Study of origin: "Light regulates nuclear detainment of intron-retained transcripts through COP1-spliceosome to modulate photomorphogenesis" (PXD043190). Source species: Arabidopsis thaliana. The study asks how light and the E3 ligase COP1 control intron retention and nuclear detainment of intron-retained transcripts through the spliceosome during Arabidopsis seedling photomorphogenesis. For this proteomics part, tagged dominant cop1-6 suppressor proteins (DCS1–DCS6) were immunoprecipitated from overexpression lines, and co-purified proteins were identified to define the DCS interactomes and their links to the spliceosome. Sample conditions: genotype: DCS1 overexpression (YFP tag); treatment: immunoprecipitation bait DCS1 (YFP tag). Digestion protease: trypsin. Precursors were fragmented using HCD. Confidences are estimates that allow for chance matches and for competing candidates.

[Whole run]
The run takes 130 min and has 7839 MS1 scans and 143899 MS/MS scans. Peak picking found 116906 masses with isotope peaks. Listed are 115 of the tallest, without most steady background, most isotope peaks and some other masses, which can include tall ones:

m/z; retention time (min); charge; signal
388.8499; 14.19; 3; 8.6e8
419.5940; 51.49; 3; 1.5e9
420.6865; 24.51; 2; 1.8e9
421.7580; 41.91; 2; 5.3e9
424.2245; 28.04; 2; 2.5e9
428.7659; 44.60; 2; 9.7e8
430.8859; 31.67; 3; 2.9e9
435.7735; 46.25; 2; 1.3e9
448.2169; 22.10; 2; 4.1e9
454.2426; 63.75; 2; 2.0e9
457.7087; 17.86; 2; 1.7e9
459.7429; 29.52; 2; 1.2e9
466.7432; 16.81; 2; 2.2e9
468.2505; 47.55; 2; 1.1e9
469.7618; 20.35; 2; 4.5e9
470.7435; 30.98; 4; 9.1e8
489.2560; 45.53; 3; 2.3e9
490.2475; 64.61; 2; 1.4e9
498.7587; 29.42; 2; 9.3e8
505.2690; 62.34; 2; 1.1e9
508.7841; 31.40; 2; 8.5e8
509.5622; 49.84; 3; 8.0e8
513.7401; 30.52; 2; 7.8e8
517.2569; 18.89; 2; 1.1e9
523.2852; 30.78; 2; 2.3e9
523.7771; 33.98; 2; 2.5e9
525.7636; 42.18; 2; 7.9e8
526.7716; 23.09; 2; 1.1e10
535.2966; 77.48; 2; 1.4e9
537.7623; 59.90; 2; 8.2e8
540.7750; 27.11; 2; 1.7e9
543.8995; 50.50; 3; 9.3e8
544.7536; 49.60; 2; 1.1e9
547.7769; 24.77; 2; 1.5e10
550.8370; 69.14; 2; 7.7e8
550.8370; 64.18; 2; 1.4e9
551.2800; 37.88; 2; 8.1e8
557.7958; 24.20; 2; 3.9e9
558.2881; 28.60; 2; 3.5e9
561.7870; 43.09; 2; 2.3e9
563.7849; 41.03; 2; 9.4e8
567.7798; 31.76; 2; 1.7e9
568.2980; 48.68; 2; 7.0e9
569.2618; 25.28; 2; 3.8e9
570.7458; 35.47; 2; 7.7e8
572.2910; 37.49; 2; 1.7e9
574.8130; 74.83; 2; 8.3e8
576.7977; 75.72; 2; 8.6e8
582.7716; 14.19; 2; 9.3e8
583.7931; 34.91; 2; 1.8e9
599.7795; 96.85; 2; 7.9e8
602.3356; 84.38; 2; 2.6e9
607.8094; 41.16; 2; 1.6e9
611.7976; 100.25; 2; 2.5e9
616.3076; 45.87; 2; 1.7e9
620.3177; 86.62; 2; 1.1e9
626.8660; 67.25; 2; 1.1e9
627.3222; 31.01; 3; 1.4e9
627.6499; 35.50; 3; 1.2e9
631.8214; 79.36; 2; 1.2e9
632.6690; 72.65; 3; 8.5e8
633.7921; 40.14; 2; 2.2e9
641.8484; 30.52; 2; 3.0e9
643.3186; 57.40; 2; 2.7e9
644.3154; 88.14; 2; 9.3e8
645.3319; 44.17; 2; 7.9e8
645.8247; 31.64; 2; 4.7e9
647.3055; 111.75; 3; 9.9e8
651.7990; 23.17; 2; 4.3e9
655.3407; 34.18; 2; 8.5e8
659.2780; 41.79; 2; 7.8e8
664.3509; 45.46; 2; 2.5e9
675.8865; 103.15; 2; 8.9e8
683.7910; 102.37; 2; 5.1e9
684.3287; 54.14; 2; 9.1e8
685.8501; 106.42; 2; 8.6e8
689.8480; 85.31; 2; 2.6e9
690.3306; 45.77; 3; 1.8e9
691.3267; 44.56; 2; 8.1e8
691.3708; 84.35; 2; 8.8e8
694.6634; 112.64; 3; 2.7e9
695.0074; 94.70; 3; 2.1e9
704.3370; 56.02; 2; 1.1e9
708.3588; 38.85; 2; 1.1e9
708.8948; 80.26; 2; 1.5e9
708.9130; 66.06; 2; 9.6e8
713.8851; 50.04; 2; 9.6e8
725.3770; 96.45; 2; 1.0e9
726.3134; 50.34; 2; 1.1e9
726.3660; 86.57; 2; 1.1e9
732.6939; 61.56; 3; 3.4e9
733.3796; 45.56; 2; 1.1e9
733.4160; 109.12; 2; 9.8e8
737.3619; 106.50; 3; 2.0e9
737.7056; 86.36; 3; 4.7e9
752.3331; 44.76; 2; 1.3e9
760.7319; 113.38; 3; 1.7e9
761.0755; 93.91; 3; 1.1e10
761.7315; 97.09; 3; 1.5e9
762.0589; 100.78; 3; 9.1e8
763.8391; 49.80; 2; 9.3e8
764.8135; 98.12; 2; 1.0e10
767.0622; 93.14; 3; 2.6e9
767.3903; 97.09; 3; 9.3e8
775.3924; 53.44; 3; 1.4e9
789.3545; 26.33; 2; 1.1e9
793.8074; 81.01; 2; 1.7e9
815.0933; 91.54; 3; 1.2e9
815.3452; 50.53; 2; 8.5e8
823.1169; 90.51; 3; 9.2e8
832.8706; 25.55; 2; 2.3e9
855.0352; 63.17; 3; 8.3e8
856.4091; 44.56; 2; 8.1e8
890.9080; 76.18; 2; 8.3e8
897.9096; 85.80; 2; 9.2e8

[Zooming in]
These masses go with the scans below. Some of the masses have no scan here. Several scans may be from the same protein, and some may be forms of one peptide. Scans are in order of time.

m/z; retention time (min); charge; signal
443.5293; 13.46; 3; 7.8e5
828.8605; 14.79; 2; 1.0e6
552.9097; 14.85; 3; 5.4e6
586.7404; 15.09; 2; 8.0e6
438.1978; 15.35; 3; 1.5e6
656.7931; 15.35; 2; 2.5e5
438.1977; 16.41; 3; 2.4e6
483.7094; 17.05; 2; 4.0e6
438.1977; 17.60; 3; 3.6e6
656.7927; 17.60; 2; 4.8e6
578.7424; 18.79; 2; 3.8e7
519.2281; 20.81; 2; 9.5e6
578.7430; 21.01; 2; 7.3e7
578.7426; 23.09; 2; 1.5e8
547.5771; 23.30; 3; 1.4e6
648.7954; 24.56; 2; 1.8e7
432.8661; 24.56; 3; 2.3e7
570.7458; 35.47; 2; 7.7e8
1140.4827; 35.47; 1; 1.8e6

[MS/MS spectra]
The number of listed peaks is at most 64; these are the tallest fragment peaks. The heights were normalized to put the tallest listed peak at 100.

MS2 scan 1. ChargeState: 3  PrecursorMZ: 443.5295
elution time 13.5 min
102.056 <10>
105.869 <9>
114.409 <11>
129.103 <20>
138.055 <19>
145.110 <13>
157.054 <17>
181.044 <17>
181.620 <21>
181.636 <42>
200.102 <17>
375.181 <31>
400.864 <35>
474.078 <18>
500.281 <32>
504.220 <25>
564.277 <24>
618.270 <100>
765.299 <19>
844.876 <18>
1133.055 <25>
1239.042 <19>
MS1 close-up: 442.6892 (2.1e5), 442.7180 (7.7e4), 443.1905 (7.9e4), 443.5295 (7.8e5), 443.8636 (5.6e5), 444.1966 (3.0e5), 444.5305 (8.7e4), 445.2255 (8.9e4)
Annotated peaks:
mz,ion
102.056,immonium E
129.103,y1-H2O
375.181,b3
500.281,y5-CH4SO
504.220,b4
564.277,y5
618.270,b6
765.299,b7
Likeliest peptide: RSMEGGM[Oxidation]AQAM[Oxidation]K, probability 0.90
From: Nucleic acid-binding protein (MGN6.19, F4JXC2)

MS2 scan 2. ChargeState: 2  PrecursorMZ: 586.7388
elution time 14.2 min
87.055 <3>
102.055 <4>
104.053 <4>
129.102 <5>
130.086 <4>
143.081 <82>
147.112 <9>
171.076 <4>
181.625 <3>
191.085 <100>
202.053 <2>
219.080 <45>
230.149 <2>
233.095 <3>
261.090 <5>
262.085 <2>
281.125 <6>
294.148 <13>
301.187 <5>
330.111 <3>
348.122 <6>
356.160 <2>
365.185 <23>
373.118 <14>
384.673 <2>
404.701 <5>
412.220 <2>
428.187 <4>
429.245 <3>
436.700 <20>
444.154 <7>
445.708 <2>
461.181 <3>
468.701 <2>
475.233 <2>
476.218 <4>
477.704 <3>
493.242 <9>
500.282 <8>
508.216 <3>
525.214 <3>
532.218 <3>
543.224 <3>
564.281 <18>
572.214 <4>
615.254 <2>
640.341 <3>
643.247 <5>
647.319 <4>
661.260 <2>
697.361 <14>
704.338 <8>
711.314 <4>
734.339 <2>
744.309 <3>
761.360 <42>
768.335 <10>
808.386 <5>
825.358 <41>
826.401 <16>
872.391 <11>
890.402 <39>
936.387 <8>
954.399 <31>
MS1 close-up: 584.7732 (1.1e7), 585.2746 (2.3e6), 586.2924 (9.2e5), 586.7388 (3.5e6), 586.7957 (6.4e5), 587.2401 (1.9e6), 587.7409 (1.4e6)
Against scan 1, the neutral mass is about 156.10 Da lighter. The peaks in common include scan 1's y5. Shifted by that mass: that scan's b3 to 219.080 (b2 here), b4 to 348.122 (b3 here).
Annotated peaks:
mz,ion
102.055,immonium E
104.053,immonium M
129.102,y1-H2O
130.086,y1-NH3
147.112,y1
191.085,a2
219.080,b2
230.149,y2-CH4SO
233.095,int(ME-CO)
261.090,int(ME)
262.085,int(GGM[Oxidation])
294.148,y2
301.187,y3-CH4SO
330.111,b3-H2O
348.122,b3
356.160,y6++
365.185,y3
384.673,y7++
429.245,y4-CH4SO
444.154,b5-H2O
445.708,y9-CH4SO++
468.701,y9-H2O++
475.233,y4-H2O
476.218,y4-NH3
477.704,y9++
493.242,y4
500.282,y5-CH4SO
543.224,y10++
564.281,y5
647.319,y6-CH4SO
704.338,y7-CH4SO
711.314,y6
761.360,y8-CH4SO
768.335,y7
825.358,y8
890.402,y9-CH4SO
936.387,y9-H2O
954.399,y9
Likeliest peptide: SMEGGM[Oxidation]AQAM[Oxidation]K, probability 0.99
From: Nucleic acid-binding protein (MGN6.19, F4JXC2)

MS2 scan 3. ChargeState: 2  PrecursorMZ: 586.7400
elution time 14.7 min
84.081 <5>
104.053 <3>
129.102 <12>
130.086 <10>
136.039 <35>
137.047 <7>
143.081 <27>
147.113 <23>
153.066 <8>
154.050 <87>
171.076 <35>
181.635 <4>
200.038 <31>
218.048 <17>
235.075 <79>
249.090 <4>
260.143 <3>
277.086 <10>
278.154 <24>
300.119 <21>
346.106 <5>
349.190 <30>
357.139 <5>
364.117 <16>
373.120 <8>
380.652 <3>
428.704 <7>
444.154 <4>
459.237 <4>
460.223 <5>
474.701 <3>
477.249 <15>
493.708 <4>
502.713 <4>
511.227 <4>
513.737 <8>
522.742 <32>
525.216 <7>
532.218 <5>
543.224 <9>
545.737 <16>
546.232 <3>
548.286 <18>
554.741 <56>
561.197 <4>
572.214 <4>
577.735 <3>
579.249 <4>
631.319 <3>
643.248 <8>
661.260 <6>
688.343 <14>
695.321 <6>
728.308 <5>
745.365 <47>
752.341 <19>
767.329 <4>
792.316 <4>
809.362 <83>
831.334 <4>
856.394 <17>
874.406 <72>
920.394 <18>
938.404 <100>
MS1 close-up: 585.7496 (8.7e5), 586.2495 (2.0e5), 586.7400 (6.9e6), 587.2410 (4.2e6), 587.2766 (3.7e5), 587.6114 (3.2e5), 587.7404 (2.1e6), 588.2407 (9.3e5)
Annotated peaks:
mz,ion
84.081,immonium K-NH3
104.053,immonium M
129.102,y1-H2O
130.086,y1-NH3
147.113,y1
171.076,b2-CH4SO
235.075,b2
249.090,int(M[Oxidation]E-CO)
260.143,y2-H2O
277.086,int(M[Oxidation]E)
278.154,y2
300.119,b3-CH4SO
346.106,b3-H2O
349.190,y3
357.139,b4-CH4SO
364.117,b3
459.237,y4-H2O
460.223,y4-NH3
477.249,y4
511.227,y10-CH4SO++
543.224,y10++
548.286,y5
554.741,precursor-CH4SO++
561.197,b6-CH4SO
577.735,precursor-H2O++
631.319,y6-CH4SO
688.343,y7-CH4SO
695.321,y6
745.365,y8-CH4SO
752.341,y7
809.362,y8
831.334,b9-CH4SO
874.406,y9-CH4SO
920.394,y9-H2O
938.404,y9
Likeliest peptide: SM[Oxidation]EGGM[Oxidation]AQAMK, probability 0.99
From: Nucleic acid-binding protein (MGN6.19, F4JXC2)

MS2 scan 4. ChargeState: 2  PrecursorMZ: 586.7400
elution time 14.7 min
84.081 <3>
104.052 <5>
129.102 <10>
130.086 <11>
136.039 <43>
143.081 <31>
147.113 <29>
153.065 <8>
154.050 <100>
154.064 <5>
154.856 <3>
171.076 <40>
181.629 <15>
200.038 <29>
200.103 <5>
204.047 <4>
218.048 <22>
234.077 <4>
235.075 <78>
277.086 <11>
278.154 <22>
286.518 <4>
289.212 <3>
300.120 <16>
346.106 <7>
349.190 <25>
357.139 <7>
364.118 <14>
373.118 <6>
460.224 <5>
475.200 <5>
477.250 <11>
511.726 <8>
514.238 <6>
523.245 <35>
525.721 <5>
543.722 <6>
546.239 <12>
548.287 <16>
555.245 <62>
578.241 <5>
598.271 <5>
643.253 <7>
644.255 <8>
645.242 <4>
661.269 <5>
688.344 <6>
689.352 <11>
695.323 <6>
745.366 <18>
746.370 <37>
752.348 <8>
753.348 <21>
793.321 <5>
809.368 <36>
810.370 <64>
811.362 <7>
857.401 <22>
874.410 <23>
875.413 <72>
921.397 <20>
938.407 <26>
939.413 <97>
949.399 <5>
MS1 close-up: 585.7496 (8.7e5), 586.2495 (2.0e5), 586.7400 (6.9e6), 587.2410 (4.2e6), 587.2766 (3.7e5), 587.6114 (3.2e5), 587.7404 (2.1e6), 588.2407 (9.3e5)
The same precursor as scan 3 and at about the same time. Shared peaks include that scan's y2, y3, y4, y5, y6, y7, y8 and y9.
Annotated peaks:
mz,ion
84.081,immonium K-NH3
104.052,immonium M
129.102,y1-H2O
130.086,y1-NH3
147.113,y1
171.076,b2-CH4SO
235.075,b2
278.154,y2
300.120,b3-CH4SO
346.106,b3-H2O
349.190,y3
357.139,b4-CH4SO
364.118,b3
460.224,y4-NH3
477.250,y4
548.287,y5
688.344,y7-CH4SO
695.323,y6
745.366,y8-CH4SO
752.348,y7
809.368,y8
874.410,y9-CH4SO
938.407,y9
Likeliest peptide: SM[Oxidation]EGGM[Oxidation]AQAMK, probability 0.99
From: Nucleic acid-binding protein (MGN6.19, F4JXC2)

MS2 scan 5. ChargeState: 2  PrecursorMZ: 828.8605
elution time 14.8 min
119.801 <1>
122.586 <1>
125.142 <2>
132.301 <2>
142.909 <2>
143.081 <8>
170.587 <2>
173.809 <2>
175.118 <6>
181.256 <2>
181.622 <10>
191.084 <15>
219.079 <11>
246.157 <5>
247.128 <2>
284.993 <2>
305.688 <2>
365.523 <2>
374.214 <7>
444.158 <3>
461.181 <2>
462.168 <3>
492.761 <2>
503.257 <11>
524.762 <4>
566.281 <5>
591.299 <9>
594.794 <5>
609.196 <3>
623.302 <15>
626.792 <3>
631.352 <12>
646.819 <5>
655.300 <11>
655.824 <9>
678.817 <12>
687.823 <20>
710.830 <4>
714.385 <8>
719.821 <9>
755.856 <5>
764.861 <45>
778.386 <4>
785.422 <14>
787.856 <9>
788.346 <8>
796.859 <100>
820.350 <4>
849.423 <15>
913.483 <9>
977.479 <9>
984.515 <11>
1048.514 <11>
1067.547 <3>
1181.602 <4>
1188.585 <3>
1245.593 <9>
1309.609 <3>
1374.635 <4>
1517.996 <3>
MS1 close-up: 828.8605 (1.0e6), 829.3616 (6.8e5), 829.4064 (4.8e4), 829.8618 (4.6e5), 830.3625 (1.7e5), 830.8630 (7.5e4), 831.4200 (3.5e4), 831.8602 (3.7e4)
Against scan 2, this peptide measures about 484.24 Da heavier. Recurring here: scan 2's b2. Shifted by that mass: scan 2's y1 to 631.352 (y5 here), y2 to 778.386 (y6 here), y3 to 849.423 (y7 here), y4 to 977.479 (y8 here), y5 to 1048.514 (y9 here).
Annotated peaks:
mz,ion
175.118,y1
191.084,a2
219.079,b2
246.157,y2
374.214,y3
444.158,b5-H2O
462.168,b5
492.761,y9-CH4SO++
503.257,y4
524.762,y9++
594.794,y11-CH4SO++
609.196,b6
623.302,y12-CH4SO++
626.792,y11++
631.352,y5
655.300,y12++
687.823,y13-CH4SO++
714.385,y6-CH4SO
719.821,y13++
778.386,y6
785.422,y7-CH4SO
796.859,precursor-CH4SO++
820.350,precursor-NH3++
849.423,y7
913.483,y8-CH4SO
977.479,y8
984.515,y9-CH4SO
1048.514,y9
1245.593,y12-CH4SO
1309.609,y12
1374.635,y13-CH4SO
Likeliest peptide: SMEGGM[Oxidation]AQAM[Oxidation]KEQAR, probability 0.99
From: Nucleic acid-binding protein (MGN6.19, F4JXC2)

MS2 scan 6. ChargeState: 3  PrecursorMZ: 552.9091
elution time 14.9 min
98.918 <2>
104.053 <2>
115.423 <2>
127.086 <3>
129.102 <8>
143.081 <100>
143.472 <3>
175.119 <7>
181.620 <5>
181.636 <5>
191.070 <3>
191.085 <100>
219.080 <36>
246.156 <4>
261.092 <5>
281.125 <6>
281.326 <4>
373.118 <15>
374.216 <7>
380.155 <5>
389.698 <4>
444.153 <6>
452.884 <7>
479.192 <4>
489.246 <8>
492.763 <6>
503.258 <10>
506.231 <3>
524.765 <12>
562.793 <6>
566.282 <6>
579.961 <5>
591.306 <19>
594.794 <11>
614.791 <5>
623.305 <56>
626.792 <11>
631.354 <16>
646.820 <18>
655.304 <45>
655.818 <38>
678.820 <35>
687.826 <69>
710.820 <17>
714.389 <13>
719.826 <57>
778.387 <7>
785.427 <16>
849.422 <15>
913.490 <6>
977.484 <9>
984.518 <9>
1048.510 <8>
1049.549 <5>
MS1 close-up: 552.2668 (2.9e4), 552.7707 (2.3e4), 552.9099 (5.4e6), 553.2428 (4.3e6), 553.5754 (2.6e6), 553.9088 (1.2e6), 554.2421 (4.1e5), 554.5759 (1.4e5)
The same neutral mass as scan 5, at another charge and at about the same time. Recurring here: scan 5's y5, y6, y7, y8, y9++, y11++, y12++ and y13++.
Annotated peaks:
mz,ion
104.053,immonium M
175.119,y1
191.085,a2
219.080,b2
246.156,y2
261.092,int(ME)
374.216,y3
389.698,y6++
444.153,b5-H2O
489.246,y8++
492.763,y9-CH4SO++
503.258,y4
524.765,y9++
594.794,y11-CH4SO++
623.305,y12-CH4SO++
626.792,y11++
631.354,y5
655.304,y12++
687.826,y13-CH4SO++
710.820,y13-H2O++
714.389,y6-CH4SO
719.826,y13++
778.387,y6
785.427,y7-CH4SO
849.422,y7
913.490,y8-CH4SO
977.484,y8
984.518,y9-CH4SO
Likeliest peptide: SMEGGM[Oxidation]AQAM[Oxidation]KEQAR, probability 0.99
From: Nucleic acid-binding protein (MGN6.19, F4JXC2)

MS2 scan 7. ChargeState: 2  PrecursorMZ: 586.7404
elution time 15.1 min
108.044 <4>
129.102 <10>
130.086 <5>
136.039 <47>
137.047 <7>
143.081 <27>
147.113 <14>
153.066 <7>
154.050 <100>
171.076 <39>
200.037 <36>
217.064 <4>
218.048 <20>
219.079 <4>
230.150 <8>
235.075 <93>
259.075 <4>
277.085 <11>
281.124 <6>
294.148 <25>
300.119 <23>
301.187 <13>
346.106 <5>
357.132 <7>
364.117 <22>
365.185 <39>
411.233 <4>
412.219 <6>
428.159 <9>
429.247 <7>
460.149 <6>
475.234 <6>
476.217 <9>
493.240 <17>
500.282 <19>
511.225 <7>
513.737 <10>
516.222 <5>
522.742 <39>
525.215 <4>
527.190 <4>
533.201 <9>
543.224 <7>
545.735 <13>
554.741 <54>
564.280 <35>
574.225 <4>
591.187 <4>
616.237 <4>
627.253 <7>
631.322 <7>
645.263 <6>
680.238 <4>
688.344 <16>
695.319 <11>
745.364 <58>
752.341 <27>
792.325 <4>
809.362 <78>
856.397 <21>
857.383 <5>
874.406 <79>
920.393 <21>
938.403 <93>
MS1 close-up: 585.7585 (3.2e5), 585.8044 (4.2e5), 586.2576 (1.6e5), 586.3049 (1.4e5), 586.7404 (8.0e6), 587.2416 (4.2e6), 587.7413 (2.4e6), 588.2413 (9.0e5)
The same precursor as scan 3 and at about the same time. A modification may sit on another residue here, which would move the fragments between the two sites. Recurring here: scan 3's b2, b3, y1, y6, y7, y8, y9 and y10++.
Annotated peaks:
mz,ion
129.102,y1-H2O
130.086,y1-NH3
147.113,y1
171.076,b2-CH4SO
217.064,b2-H2O
219.079,int(AM[Oxidation])
230.150,y2-CH4SO
235.075,b2
259.075,int(M[Oxidation]E-H2O)
277.085,int(M[Oxidation]E)
294.148,y2
300.119,b3-CH4SO
301.187,y3-CH4SO
346.106,b3-H2O
364.117,b3
365.185,y3
429.247,y4-CH4SO
460.149,b5-H2O
475.234,y4-H2O
476.217,y4-NH3
493.240,y4
500.282,y5-CH4SO
511.225,y10-CH4SO++
543.224,y10++
554.741,precursor-CH4SO++
564.280,y5
591.187,b6-H2O
616.237,b7-CH4SO
631.322,y6-CH4SO
680.238,b7
688.344,y7-CH4SO
695.319,y6
745.364,y8-CH4SO
752.341,y7
809.362,y8
874.406,y9-CH4SO
920.393,y9-H2O
938.403,y9
Likeliest peptide: SM[Oxidation]EGGMAQAM[Oxidation]K, probability 0.99
From: Nucleic acid-binding protein (MGN6.19, F4JXC2)

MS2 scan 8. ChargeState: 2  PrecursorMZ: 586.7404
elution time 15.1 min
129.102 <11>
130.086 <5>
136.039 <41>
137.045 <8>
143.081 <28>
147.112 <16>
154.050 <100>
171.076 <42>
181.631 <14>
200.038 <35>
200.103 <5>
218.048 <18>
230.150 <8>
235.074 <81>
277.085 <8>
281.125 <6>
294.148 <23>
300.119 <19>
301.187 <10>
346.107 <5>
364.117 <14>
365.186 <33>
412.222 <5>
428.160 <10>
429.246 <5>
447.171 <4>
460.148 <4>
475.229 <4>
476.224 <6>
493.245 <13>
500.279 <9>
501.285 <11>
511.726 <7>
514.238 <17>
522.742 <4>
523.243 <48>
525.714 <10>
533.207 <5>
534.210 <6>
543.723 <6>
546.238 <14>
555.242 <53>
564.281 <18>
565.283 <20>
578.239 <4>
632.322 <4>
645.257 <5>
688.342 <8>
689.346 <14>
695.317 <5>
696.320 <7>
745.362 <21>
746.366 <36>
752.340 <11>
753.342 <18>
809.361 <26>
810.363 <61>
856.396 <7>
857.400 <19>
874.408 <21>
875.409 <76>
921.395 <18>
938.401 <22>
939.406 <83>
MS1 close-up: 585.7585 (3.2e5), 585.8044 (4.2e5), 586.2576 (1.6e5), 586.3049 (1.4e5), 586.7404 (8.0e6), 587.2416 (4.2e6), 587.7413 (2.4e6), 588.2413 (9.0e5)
Same precursor as scan 7 and at about the same time. Shared peaks include scan 7's y2, y3, y4, y5, y6, y7, y8 and y9.
Annotated peaks:
mz,ion
129.102,y1-H2O
130.086,y1-NH3
147.112,y1
171.076,b2-CH4SO
230.150,y2-CH4SO
235.074,b2
294.148,y2
300.119,b3-CH4SO
301.187,y3-CH4SO
346.107,b3-H2O
364.117,b3
365.186,y3
429.246,y4-CH4SO
460.148,b5-H2O
476.224,y4-NH3
493.245,y4
500.279,y5-CH4SO
564.281,y5
688.342,y7-CH4SO
695.317,y6
745.362,y8-CH4SO
752.340,y7
809.361,y8
874.408,y9-CH4SO
938.401,y9
Likeliest peptide: SM[Oxidation]EGGMAQAM[Oxidation]K, probability 0.99
From: Nucleic acid-binding protein (MGN6.19, F4JXC2)

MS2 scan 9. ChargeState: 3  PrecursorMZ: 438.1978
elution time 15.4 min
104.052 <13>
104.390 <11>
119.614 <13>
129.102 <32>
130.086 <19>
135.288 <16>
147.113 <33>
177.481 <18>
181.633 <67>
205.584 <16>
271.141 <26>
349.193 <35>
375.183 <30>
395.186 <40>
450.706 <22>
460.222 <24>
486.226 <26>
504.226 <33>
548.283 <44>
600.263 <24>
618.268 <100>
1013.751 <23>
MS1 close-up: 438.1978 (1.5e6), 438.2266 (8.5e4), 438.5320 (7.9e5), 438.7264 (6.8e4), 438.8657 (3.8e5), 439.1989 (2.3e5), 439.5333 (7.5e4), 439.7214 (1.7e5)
Relative to scan 1, the neutral mass is about 16.00 Da lighter. Recurring here: that scan's b3, b4 and b6. Shifted by that mass: scan 1's y5 to 548.283.
Annotated peaks:
mz,ion
104.052,immonium M
129.102,y1-H2O
130.086,y1-NH3
147.113,y1
271.141,int(AQA)
349.193,y3
375.183,b3
460.222,y4-NH3
504.226,b4
548.283,y5
600.263,b6-H2O
618.268,b6
Likeliest peptide: RSMEGGM[Oxidation]AQAMK, probability 0.98
From: Nucleic acid-binding protein (MGN6.19, F4JXC2)

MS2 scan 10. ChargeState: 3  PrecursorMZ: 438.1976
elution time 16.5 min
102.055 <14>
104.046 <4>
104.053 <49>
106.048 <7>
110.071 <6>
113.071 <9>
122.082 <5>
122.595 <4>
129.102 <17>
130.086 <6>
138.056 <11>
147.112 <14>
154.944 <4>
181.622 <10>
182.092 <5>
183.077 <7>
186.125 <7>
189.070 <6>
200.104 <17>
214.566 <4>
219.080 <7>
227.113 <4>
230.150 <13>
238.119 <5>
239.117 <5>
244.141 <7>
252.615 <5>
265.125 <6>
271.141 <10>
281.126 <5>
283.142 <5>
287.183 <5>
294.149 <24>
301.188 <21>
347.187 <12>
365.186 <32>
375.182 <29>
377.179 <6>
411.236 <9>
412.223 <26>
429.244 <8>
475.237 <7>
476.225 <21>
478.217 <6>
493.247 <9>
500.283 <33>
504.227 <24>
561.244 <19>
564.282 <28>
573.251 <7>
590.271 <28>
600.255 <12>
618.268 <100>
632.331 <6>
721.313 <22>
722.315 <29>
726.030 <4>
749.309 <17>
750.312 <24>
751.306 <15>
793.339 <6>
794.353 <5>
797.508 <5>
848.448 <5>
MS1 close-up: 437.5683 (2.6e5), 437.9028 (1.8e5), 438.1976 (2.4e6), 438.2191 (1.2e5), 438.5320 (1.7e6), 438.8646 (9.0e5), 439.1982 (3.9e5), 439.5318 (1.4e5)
The same precursor as scan 9. A modification may sit on another residue here, which would move the fragments between the two sites. Recurring here: that scan's b3, b4, b6 and y1.
Annotated peaks:
mz,ion
102.055,immonium E
104.053,immonium M
129.102,y1-H2O
130.086,y1-NH3
147.112,y1
189.070,int(GM)
200.104,int(AQ)
219.080,int(SM)
227.113,b2-NH3
230.150,y2-CH4SO
244.141,b2
252.615,b4++
271.141,int(AQA)
281.126,b5++
294.149,y2
301.188,y3-CH4SO
347.187,a3
365.186,y3
375.182,b3
429.244,y4-CH4SO
475.237,y4-H2O
493.247,y4
500.283,y5-CH4SO
504.227,b4
561.244,b5
564.282,y5
590.271,a6
600.255,b6-H2O
618.268,b6
721.313,a7
749.309,b7
Likeliest peptide: RSMEGGMAQAM[Oxidation]K, probability 0.99
From: Nucleic acid-binding protein (MGN6.19, F4JXC2)

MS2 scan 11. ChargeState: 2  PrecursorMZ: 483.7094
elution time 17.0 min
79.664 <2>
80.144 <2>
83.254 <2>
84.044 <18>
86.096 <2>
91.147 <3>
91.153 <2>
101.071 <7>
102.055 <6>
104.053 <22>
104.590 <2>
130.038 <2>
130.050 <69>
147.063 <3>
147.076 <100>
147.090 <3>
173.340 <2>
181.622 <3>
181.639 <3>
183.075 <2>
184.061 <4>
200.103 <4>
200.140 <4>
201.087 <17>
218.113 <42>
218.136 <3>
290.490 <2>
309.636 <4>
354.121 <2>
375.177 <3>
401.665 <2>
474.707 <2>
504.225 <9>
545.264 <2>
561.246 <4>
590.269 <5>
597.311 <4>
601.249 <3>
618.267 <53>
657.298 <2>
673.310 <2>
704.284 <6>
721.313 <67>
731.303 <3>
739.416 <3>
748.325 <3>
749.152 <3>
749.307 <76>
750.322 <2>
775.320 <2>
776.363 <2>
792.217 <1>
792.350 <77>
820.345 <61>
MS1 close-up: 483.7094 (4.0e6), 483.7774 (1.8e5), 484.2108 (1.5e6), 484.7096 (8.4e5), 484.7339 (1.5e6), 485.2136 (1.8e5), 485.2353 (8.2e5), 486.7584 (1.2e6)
Relative to scan 10, the neutral mass is about 346.17 Da lighter. Recurring here: scan 10's b3, b4, b5, b6 and b7. Shifted by that mass: that scan's y4 to 147.076 (y1 here), y5 to 218.113 (y2 here).
Annotated peaks:
mz,ion
84.044,immonium E-H2O
101.071,immonium Q
102.055,immonium E
104.053,immonium M
130.050,y1-NH3
147.076,y1
200.103,y2-H2O
201.087,y2-NH3
218.113,y2
309.636,b6++
375.177,b3
474.707,precursor-H2O++
504.225,b4
561.246,b5
590.269,a6
618.267,b6
721.313,a7
731.303,b7-H2O
749.307,b7
792.350,a8
820.345,b8
Likeliest peptide: RSMEGGMAQ, probability 0.99
From: Nucleic acid-binding protein (MGN6.19, F4JXC2)

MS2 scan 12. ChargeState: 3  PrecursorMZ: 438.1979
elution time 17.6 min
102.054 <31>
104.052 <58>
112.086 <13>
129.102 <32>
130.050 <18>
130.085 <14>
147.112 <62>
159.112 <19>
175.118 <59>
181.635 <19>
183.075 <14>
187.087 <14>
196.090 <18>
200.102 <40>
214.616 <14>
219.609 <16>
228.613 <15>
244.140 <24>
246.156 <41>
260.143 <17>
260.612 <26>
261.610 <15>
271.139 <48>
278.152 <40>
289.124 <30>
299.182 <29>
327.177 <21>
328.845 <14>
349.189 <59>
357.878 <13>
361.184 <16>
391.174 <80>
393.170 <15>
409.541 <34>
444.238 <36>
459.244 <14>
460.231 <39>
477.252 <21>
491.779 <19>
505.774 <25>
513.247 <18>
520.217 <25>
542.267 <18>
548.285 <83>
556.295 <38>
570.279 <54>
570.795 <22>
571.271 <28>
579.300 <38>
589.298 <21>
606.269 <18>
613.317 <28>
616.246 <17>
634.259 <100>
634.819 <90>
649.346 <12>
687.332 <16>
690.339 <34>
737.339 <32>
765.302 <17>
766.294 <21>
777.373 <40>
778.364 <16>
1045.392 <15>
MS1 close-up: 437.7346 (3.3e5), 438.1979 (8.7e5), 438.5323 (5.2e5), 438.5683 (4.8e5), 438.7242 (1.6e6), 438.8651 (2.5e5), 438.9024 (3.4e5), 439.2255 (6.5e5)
Same precursor as scan 9, but 2 min later. A modification may sit on another residue here, which would move the fragments between the two sites. Shared peaks include scan 9's y1, y3 and y5.
Annotated peaks:
mz,ion
102.054,immonium E
104.052,immonium M
112.086,immonium R-NH3
129.102,y1-H2O
130.085,y1-NH3
147.112,y1
187.087,b3-H2O++
196.090,b3++
244.140,b2
260.143,y2-H2O
260.612,b4++
271.139,int(AQA)
278.152,y2
289.124,b5++
327.177,b3-CH4SO
349.189,y3
391.174,b3
477.252,y4
520.217,b4
548.285,y5
606.269,a6
616.246,b6-H2O
634.259,b6
765.302,b7
Likeliest peptide: RSM[Oxidation]EGGMAQAMK, probability 0.99
From: Nucleic acid-binding protein (MGN6.19, F4JXC2)

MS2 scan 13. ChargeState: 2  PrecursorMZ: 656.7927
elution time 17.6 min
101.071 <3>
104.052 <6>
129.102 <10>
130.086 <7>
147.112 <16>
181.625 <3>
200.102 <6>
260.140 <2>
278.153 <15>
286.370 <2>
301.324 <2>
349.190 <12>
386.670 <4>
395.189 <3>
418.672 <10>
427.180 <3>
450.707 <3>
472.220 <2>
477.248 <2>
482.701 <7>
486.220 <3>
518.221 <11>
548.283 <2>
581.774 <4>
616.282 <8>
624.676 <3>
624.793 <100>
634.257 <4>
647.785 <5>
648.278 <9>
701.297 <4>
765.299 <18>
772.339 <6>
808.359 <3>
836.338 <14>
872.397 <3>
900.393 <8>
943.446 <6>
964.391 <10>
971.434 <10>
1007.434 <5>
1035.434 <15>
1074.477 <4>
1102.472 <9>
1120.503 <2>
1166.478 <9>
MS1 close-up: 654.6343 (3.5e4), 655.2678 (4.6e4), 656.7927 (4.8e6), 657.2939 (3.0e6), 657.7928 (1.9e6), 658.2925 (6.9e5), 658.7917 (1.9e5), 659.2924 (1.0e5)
Same neutral mass as scan 9, in a different charge state, but 2 min later. A modification may sit on another residue here, which would move the fragments between the two sites. Recurring here: scan 9's y1, y3 and y5.
Annotated peaks:
mz,ion
101.071,immonium Q
104.052,immonium M
129.102,y1-H2O
130.086,y1-NH3
147.112,y1
200.102,int(AQ)
260.140,y2-H2O
278.153,y2
349.190,y3
418.672,b8++
477.248,y4
482.701,b9++
518.221,b10++
548.283,y5
624.793,precursor-CH4SO++
634.257,b6
647.785,precursor-H2O++
648.278,precursor-NH3++
765.299,b7
772.339,b8-CH4SO
836.338,b8
900.393,b9-CH4SO
964.391,b9
971.434,b10-CH4SO
1007.434,a10
1035.434,b10
1102.472,b11-CH4SO
1166.478,b11
Likeliest peptide: RSM[Oxidation]EGGMAQAMK, probability 0.95
From: Nucleic acid-binding protein (MGN6.19, F4JXC2)

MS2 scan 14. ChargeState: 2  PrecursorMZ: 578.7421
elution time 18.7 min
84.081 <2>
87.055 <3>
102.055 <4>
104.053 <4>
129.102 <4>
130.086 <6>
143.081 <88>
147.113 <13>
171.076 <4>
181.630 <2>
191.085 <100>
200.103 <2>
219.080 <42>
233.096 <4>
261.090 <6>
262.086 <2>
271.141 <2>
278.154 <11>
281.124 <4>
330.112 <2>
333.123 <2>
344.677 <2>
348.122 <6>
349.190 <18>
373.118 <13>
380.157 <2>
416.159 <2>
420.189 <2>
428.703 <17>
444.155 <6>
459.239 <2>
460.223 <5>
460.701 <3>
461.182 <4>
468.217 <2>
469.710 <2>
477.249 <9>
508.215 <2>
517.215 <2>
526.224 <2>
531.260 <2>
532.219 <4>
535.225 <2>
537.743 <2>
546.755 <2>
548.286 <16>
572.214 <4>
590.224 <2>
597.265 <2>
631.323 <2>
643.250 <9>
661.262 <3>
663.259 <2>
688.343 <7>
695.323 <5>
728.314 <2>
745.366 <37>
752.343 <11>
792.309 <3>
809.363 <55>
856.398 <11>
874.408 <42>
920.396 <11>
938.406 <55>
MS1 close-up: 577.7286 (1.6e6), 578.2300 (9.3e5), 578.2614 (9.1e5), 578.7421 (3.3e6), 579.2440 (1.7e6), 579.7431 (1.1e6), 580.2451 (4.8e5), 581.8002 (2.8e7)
Compared with scan 2, the neutral mass is about 15.99 Da lighter. The peaks in common include scan 2's b2, b3 and y1. Shifted by that mass: that scan's y2 to 278.154, y3 to 349.190, y4 to 477.249, y5 to 548.286, y6 to 695.323.
Annotated peaks:
mz,ion
84.081,immonium K-NH3
102.055,immonium E
104.053,immonium M
129.102,y1-H2O
130.086,y1-NH3
147.113,y1
191.085,a2
200.103,int(AQ)
219.080,b2
233.096,int(ME-CO)
261.090,int(ME)
262.086,int(GGM[Oxidation])
271.141,int(AQA)
278.154,y2
330.112,b3-H2O
333.123,int(GGM[Oxidation]A)
348.122,b3
349.190,y3
444.155,b5-H2O
459.239,y4-H2O
460.223,y4-NH3
460.701,y9-H2O++
469.710,y9++
477.249,y4
526.224,y10-H2O++
531.260,y5-NH3
535.225,y10++
548.286,y5
631.323,y6-CH4SO
688.343,y7-CH4SO
695.323,y6
745.366,y8-CH4SO
752.343,y7
809.363,y8
874.408,y9-CH4SO
920.396,y9-H2O
938.406,y9
Likeliest peptide: SMEGGM[Oxidation]AQAMK, probability 0.99
From: Nucleic acid-binding protein (MGN6.19, F4JXC2)

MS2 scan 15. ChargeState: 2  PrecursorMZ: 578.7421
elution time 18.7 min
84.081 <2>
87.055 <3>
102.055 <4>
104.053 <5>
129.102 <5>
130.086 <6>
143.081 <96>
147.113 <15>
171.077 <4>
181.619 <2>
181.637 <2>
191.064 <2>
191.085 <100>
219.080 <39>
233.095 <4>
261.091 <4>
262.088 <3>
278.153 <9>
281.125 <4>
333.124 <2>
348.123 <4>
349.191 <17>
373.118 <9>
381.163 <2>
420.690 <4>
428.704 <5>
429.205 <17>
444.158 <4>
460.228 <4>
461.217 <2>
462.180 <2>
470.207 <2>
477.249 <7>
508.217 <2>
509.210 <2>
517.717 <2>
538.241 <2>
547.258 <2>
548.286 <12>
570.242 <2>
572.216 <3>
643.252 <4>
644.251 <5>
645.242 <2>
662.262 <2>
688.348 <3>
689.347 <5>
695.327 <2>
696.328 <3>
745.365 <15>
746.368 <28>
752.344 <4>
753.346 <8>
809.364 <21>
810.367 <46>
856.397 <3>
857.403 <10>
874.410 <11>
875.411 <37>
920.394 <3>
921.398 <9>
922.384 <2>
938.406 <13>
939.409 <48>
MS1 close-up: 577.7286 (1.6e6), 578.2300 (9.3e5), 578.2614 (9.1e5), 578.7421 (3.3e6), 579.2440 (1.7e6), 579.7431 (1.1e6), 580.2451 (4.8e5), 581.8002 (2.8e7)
Same precursor as scan 14 and at about the same time. Recurring here: that scan's y2, y3, y4, y5, y6, y7, y8 and y9.
Annotated peaks:
mz,ion
84.081,immonium K-NH3
102.055,immonium E
104.053,immonium M
129.102,y1-H2O
130.086,y1-NH3
147.113,y1
191.085,a2
219.080,b2
262.088,int(GGM[Oxidation])
278.153,y2
333.124,int(GGM[Oxidation]A)
348.123,b3
349.191,y3
444.158,b5-H2O
477.249,y4
548.286,y5
688.348,y7-CH4SO
695.327,y6
745.365,y8-CH4SO
752.344,y7
809.364,y8
874.410,y9-CH4SO
920.394,y9-H2O
938.406,y9
Likeliest peptide: SMEGGM[Oxidation]AQAMK, probability 0.99
From: Nucleic acid-binding protein (MGN6.19, F4JXC2)

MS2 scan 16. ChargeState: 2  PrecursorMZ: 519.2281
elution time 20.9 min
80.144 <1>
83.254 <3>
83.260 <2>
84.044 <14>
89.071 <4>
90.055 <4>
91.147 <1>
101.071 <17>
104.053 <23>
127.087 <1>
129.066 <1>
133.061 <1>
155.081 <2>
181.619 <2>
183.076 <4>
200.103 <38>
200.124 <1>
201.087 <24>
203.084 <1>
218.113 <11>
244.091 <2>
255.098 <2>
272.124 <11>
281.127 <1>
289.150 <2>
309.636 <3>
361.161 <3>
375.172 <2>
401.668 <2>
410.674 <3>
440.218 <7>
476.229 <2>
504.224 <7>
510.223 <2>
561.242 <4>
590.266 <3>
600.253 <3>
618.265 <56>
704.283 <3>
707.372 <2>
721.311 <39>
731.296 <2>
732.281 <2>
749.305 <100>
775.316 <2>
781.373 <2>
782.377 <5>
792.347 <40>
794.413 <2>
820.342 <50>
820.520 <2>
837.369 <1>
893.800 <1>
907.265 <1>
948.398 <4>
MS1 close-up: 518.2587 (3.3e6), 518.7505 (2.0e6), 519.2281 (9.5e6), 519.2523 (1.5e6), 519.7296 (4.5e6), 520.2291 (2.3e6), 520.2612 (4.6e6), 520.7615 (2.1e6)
Compared with scan 11, this peptide measures about 71.04 Da heavier. Shared peaks include scan 11's b4, b5, b6, b6++, b7 and b8. Moved by the same mass: that scan's y1 to 218.113 (y2 here), y2 to 289.150 (y3 here).
Annotated peaks:
mz,ion
84.044,immonium E-H2O
90.055,y1
101.071,immonium Q
104.053,immonium M
200.103,y2-H2O
201.087,y2-NH3
203.084,int(MA)
218.113,y2
244.091,int(EGG)
272.124,y3-NH3
281.127,b5++
289.150,y3
309.636,b6++
401.668,b8-H2O++
410.674,b8++
476.229,a4
504.224,b4
510.223,precursor-H2O++
561.242,b5
590.266,a6
600.253,b6-H2O
618.265,b6
721.311,a7
731.296,b7-H2O
732.281,b7-NH3
749.305,b7
792.347,a8
820.342,b8
948.398,b9
Likeliest peptide: RSMEGGMAQA, probability 0.99
From: Nucleic acid-binding protein (MGN6.19, F4JXC2)

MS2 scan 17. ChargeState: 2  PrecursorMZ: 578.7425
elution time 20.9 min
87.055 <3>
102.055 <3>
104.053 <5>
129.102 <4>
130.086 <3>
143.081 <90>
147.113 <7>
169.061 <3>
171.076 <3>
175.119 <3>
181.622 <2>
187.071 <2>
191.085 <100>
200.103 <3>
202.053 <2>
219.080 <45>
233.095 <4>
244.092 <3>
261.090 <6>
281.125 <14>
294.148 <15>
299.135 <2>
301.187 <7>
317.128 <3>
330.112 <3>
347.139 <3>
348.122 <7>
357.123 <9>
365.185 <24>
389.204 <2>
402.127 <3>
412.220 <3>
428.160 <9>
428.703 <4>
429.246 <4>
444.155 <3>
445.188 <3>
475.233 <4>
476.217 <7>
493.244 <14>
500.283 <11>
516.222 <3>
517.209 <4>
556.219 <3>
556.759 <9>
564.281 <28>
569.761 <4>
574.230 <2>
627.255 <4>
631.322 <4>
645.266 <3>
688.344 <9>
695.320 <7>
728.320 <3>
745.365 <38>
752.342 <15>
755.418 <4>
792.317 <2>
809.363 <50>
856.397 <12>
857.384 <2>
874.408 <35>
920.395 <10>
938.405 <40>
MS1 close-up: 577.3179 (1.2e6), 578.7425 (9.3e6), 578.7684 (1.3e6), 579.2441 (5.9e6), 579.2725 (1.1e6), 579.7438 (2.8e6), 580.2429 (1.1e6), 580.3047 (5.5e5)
The same precursor as scan 14, but 2 min later. A modification may sit on another residue here, which would move the fragments between the two sites. Recurring here: scan 14's b2, b3, y1, y6, y7, y8 and y9.
Annotated peaks:
mz,ion
102.055,immonium E
104.053,immonium M
129.102,y1-H2O
130.086,y1-NH3
147.113,y1
169.061,int(EG-H2O)
187.071,int(EG)
191.085,a2
200.103,int(AQ)
219.080,b2
233.095,int(ME-CO)
244.092,int(EGG)
261.090,int(ME)
294.148,y2
301.187,y3-CH4SO
317.128,int(GGMA)
330.112,b3-H2O
347.139,int(QAM[Oxidation])
348.122,b3
365.185,y3
429.246,y4-CH4SO
444.155,b5-H2O
475.233,y4-H2O
476.217,y4-NH3
493.244,y4
500.283,y5-CH4SO
564.281,y5
631.322,y6-CH4SO
688.344,y7-CH4SO
695.320,y6
745.365,y8-CH4SO
752.342,y7
809.363,y8
874.408,y9-CH4SO
920.395,y9-H2O
938.405,y9
Likeliest peptide: SMEGGMAQAM[Oxidation]K, probability 0.99
From: Nucleic acid-binding protein (MGN6.19, F4JXC2)

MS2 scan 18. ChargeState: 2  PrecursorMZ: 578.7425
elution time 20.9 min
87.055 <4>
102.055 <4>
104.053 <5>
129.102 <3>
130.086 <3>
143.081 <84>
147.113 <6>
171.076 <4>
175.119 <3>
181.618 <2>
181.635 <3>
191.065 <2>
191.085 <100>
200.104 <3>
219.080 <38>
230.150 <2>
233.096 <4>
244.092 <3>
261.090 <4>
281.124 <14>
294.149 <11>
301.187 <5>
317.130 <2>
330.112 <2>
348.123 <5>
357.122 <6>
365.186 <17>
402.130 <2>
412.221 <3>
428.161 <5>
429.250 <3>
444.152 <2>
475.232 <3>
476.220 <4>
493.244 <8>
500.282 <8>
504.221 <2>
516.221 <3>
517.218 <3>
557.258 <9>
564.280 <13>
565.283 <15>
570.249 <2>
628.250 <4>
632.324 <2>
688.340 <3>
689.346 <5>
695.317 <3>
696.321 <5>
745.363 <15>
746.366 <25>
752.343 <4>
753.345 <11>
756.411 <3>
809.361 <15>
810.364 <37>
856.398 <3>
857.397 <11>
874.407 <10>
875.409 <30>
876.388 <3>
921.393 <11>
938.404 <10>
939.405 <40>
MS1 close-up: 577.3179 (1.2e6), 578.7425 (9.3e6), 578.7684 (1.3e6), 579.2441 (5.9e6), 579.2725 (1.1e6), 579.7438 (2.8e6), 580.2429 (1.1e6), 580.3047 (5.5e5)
Same precursor as scan 17 and at about the same time. The peaks in common include that scan's y2, y3, y4, y5, y6, y7, y8 and y9.
Annotated peaks:
mz,ion
102.055,immonium E
104.053,immonium M
129.102,y1-H2O
130.086,y1-NH3
147.113,y1
191.085,a2
219.080,b2
230.150,y2-CH4SO
244.092,int(EGG)
294.149,y2
301.187,y3-CH4SO
317.130,int(GGMA)
330.112,b3-H2O
348.123,b3
365.186,y3
444.152,b5-H2O
475.232,y4-H2O
476.220,y4-NH3
493.244,y4
500.282,y5-CH4SO
564.280,y5
688.340,y7-CH4SO
695.317,y6
745.363,y8-CH4SO
752.343,y7
809.361,y8
874.407,y9-CH4SO
938.404,y9
Likeliest peptide: SMEGGMAQAM[Oxidation]K, probability 0.99
From: Nucleic acid-binding protein (MGN6.19, F4JXC2)

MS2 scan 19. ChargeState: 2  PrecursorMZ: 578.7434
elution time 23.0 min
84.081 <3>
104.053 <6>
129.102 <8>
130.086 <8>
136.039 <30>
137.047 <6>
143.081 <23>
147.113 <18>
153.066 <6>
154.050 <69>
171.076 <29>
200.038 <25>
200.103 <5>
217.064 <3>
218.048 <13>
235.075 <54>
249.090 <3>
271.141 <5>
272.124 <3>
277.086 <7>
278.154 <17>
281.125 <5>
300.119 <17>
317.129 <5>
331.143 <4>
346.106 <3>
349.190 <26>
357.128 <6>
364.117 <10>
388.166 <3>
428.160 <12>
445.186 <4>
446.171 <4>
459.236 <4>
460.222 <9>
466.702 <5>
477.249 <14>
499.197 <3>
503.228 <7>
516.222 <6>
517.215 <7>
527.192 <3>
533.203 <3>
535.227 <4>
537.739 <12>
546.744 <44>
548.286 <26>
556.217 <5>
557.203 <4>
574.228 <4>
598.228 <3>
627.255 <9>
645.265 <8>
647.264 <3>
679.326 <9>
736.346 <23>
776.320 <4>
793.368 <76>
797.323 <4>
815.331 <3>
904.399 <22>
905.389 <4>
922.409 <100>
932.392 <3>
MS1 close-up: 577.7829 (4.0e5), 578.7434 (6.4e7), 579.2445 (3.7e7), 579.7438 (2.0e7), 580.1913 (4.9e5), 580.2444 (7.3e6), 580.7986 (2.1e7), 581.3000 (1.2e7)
Same precursor as scan 14, but 4 min later. A modification may sit on another residue here, which would move the fragments between the two sites. Shared peaks include scan 14's y1, y2, y3, y4, y5 and y10++.
Annotated peaks:
mz,ion
84.081,immonium K-NH3
104.053,immonium M
129.102,y1-H2O
130.086,y1-NH3
147.113,y1
171.076,b2-CH4SO
200.103,int(AQ)
217.064,b2-H2O
235.075,b2
249.090,int(M[Oxidation]E-CO)
271.141,int(AQA)
277.086,int(M[Oxidation]E)
278.154,y2
300.119,b3-CH4SO
317.129,int(GGMA)
331.143,int(MAQ)
346.106,b3-H2O
349.190,y3
364.117,b3
388.166,int(GMAQ)
459.236,y4-H2O
460.222,y4-NH3
477.249,y4
503.228,y10-CH4SO++
535.227,y10++
546.744,precursor-CH4SO++
548.286,y5
679.326,y6
736.346,y7
793.368,y8
815.331,b9-CH4SO
904.399,y9-H2O
905.389,y9-NH3
922.409,y9
Likeliest peptide: SM[Oxidation]EGGMAQAMK, probability 0.99
From: Nucleic acid-binding protein (MGN6.19, F4JXC2)

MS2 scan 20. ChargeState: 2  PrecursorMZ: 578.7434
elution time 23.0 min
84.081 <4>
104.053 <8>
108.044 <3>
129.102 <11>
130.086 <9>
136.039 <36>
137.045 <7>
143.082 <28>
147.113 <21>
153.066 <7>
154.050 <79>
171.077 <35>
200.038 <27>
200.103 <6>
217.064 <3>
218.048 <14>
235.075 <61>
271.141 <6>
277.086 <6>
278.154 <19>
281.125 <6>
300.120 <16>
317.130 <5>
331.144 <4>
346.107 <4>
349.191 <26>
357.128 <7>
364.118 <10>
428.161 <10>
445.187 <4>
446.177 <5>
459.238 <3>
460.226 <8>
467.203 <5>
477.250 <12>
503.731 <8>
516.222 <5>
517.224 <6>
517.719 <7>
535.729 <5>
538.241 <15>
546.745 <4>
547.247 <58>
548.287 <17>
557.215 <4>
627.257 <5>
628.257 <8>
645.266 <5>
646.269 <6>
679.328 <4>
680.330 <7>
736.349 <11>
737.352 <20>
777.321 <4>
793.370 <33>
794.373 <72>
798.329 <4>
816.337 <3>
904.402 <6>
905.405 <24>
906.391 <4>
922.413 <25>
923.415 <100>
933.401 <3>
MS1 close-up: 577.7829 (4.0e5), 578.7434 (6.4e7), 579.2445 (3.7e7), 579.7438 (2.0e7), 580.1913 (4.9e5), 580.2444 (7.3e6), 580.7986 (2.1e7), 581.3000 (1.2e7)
Same precursor as scan 19 and at about the same time. The peaks in common include scan 19's y2, y3, y4, y5, y6, y7, y8 and y9.
Annotated peaks:
mz,ion
84.081,immonium K-NH3
104.053,immonium M
129.102,y1-H2O
130.086,y1-NH3
147.113,y1
171.077,b2-CH4SO
217.064,b2-H2O
235.075,b2
271.141,int(AQA)
278.154,y2
300.120,b3-CH4SO
317.130,int(GGMA)
331.144,int(MAQ)
346.107,b3-H2O
349.191,y3
364.118,b3
459.238,y4-H2O
460.226,y4-NH3
477.250,y4
546.745,precursor-CH4SO++
548.287,y5
679.328,y6
736.349,y7
793.370,y8
904.402,y9-H2O
922.413,y9
Likeliest peptide: SM[Oxidation]EGGMAQAMK, probability 0.99
From: Nucleic acid-binding protein (MGN6.19, F4JXC2)

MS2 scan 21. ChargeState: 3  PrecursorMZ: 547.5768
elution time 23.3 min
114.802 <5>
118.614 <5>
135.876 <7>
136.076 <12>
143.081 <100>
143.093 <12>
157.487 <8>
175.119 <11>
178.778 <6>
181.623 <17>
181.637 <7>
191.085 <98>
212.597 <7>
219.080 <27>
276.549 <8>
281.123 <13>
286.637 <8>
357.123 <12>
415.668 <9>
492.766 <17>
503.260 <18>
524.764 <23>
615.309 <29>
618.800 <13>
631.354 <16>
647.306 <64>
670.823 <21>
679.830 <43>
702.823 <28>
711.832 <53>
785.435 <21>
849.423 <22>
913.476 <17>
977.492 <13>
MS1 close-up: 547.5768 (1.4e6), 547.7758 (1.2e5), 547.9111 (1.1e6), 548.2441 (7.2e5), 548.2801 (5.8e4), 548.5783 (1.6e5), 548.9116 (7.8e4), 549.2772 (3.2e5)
Against scan 6, this peptide measures about 16.00 Da lighter. The peaks in common include scan 6's b2, y1, y4, y5, y7, y8 and y9++. Shifted by that mass, divided by the ion's charge: scan 6's y11++ to 618.800, y12++ to 647.306, y13++ to 711.832.
Annotated peaks:
mz,ion
175.119,y1
191.085,a2
219.080,b2
492.766,y9-CH4SO++
503.260,y4
524.764,y9++
615.309,y12-CH4SO++
618.800,y11++
631.354,y5
647.306,y12++
679.830,y13-CH4SO++
702.823,y13-H2O++
711.832,y13++
849.423,y7
977.492,y8
Likeliest peptide: SMEGGMAQAM[Oxidation]KEQAR, probability 0.99
From: Nucleic acid-binding protein (MGN6.19, F4JXC2)

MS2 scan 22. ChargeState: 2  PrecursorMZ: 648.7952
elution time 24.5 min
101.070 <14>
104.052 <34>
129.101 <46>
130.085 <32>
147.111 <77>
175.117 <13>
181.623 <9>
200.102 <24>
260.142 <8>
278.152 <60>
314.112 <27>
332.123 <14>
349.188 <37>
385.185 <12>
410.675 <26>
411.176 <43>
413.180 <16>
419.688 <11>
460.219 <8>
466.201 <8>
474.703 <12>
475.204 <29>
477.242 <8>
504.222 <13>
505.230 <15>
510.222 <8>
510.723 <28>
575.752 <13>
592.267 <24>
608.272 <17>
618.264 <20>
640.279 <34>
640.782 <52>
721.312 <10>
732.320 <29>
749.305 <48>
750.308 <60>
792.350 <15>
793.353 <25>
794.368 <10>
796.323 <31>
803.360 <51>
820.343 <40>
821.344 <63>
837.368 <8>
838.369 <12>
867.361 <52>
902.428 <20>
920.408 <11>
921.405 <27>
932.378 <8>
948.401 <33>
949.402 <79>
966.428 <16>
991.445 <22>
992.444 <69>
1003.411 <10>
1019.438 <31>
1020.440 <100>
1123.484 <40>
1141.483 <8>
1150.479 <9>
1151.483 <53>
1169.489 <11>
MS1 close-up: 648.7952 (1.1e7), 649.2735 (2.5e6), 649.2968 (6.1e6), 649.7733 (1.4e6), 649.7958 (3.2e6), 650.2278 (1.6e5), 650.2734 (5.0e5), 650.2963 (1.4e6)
Compared with scan 13, this peptide measures about 15.99 Da lighter. Recurring here: that scan's y1, y2, y3 and y4. Shifted by that mass, divided by the ion's charge: scan 13's b6 to 618.264, b7 to 749.305, b8 to 820.343, b8++ to 410.675, b9 to 948.401.
Annotated peaks:
mz,ion
101.070,immonium Q
104.052,immonium M
129.101,y1-H2O
130.085,y1-NH3
147.111,y1
260.142,y2-H2O
278.152,y2
349.188,y3
410.675,b8++
460.219,y4-NH3
474.703,b9++
477.242,y4
504.222,b4
510.222,b10++
618.264,b6
640.279,precursor-NH3++
640.782,precursor-NH3++ isotope
721.312,a7
749.305,b7
792.350,a8
820.343,b8
920.408,a9
948.401,b9
991.445,a10
1019.438,b10
1150.479,b11
Likeliest peptide: RSMEGGMAQAMK, probability 0.99
From: Nucleic acid-binding protein (MGN6.19, F4JXC2)

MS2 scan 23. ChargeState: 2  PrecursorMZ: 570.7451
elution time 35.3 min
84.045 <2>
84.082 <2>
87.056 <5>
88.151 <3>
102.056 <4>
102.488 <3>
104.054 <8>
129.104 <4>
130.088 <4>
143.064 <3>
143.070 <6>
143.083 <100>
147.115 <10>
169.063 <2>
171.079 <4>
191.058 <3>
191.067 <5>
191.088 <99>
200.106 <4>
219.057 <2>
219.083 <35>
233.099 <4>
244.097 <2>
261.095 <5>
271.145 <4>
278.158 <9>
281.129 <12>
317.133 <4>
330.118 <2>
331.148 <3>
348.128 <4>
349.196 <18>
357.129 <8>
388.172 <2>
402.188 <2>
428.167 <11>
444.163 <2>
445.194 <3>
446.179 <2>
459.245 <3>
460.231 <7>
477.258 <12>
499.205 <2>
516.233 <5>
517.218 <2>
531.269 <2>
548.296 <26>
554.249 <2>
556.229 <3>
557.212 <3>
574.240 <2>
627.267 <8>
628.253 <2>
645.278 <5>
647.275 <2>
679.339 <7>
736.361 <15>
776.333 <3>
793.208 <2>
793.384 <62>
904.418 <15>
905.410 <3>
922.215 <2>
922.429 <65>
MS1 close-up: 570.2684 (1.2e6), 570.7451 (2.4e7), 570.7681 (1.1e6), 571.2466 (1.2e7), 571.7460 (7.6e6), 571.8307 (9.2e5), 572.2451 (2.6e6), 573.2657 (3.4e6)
Compared with scan 14, the neutral mass is about 15.99 Da lighter. The peaks in common include scan 14's b2, b3, y1, y2, y3, y4 and y5. Moved by the same mass: that scan's y6 to 679.339, y7 to 736.361, y8 to 793.384, y9 to 922.429.
Annotated peaks:
mz,ion
84.045,immonium E-H2O
84.082,immonium K-NH3
102.056,immonium E
104.054,immonium M
129.104,y1-H2O
130.088,y1-NH3
147.115,y1
191.088,a2
200.106,int(AQ)
219.083,b2
233.099,int(ME-CO)
244.097,int(EGG)
261.095,int(ME)
271.145,int(AQA)
278.158,y2
317.133,int(GGMA)
330.118,b3-H2O
331.148,int(MAQ)
348.128,b3
349.196,y3
388.172,int(GMAQ)
402.188,int(MAQA)
444.163,b5-H2O
459.245,y4-H2O
460.231,y4-NH3
477.258,y4
531.269,y5-NH3
548.296,y5
679.339,y6
736.361,y7
793.384,y8
904.418,y9-H2O
905.410,y9-NH3
922.429,y9
Likeliest peptide: SMEGGMAQAMK, probability 0.99
From: Nucleic acid-binding protein (MGN6.19, F4JXC2)

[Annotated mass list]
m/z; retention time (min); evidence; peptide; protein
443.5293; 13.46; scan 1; RSMEGGM[Oxidation]AQAM[Oxidation]K; MGN6.19
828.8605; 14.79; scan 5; SMEGGM[Oxidation]AQAM[Oxidation]KEQAR; MGN6.19
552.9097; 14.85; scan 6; SMEGGM[Oxidation]AQAM[Oxidation]KEQAR; MGN6.19
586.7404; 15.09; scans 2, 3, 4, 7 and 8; SMEGGM[Oxidation]AQAM[Oxidation]K; MGN6.19
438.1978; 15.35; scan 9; RSMEGGM[Oxidation]AQAMK; MGN6.19
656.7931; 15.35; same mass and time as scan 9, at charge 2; RSMEGGM[Oxidation]AQAMK; MGN6.19
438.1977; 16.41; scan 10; RSMEGGMAQAM[Oxidation]K; MGN6.19
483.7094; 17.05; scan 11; RSMEGGMAQ; MGN6.19
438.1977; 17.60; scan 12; RSM[Oxidation]EGGMAQAMK; MGN6.19
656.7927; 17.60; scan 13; RSM[Oxidation]EGGMAQAMK; MGN6.19
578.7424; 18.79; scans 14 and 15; SMEGGM[Oxidation]AQAMK; MGN6.19
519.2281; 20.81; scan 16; RSMEGGMAQA; MGN6.19
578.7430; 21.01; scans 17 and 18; SMEGGMAQAM[Oxidation]K; MGN6.19
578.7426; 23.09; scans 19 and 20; SM[Oxidation]EGGMAQAMK; MGN6.19
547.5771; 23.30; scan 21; SMEGGMAQAM[Oxidation]KEQAR; MGN6.19
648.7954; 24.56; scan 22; RSMEGGMAQAMK; MGN6.19
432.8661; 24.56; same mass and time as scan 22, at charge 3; RSMEGGMAQAMK; MGN6.19
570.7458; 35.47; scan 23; SMEGGMAQAMK; MGN6.19
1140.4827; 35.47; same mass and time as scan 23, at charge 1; SMEGGMAQAMK; MGN6.19

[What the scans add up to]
- Scans 1, 2, 3, 4, 5, 6, 7, 8, 9, 10, 11, 12, 13, 14, 15, 16, 17, 18, 19, 20, 21, 22 and 23: 5 peptides of Nucleic acid-binding protein (MGN6.19, F4JXC2). These scans cover residues 306-321 of its 351 residues.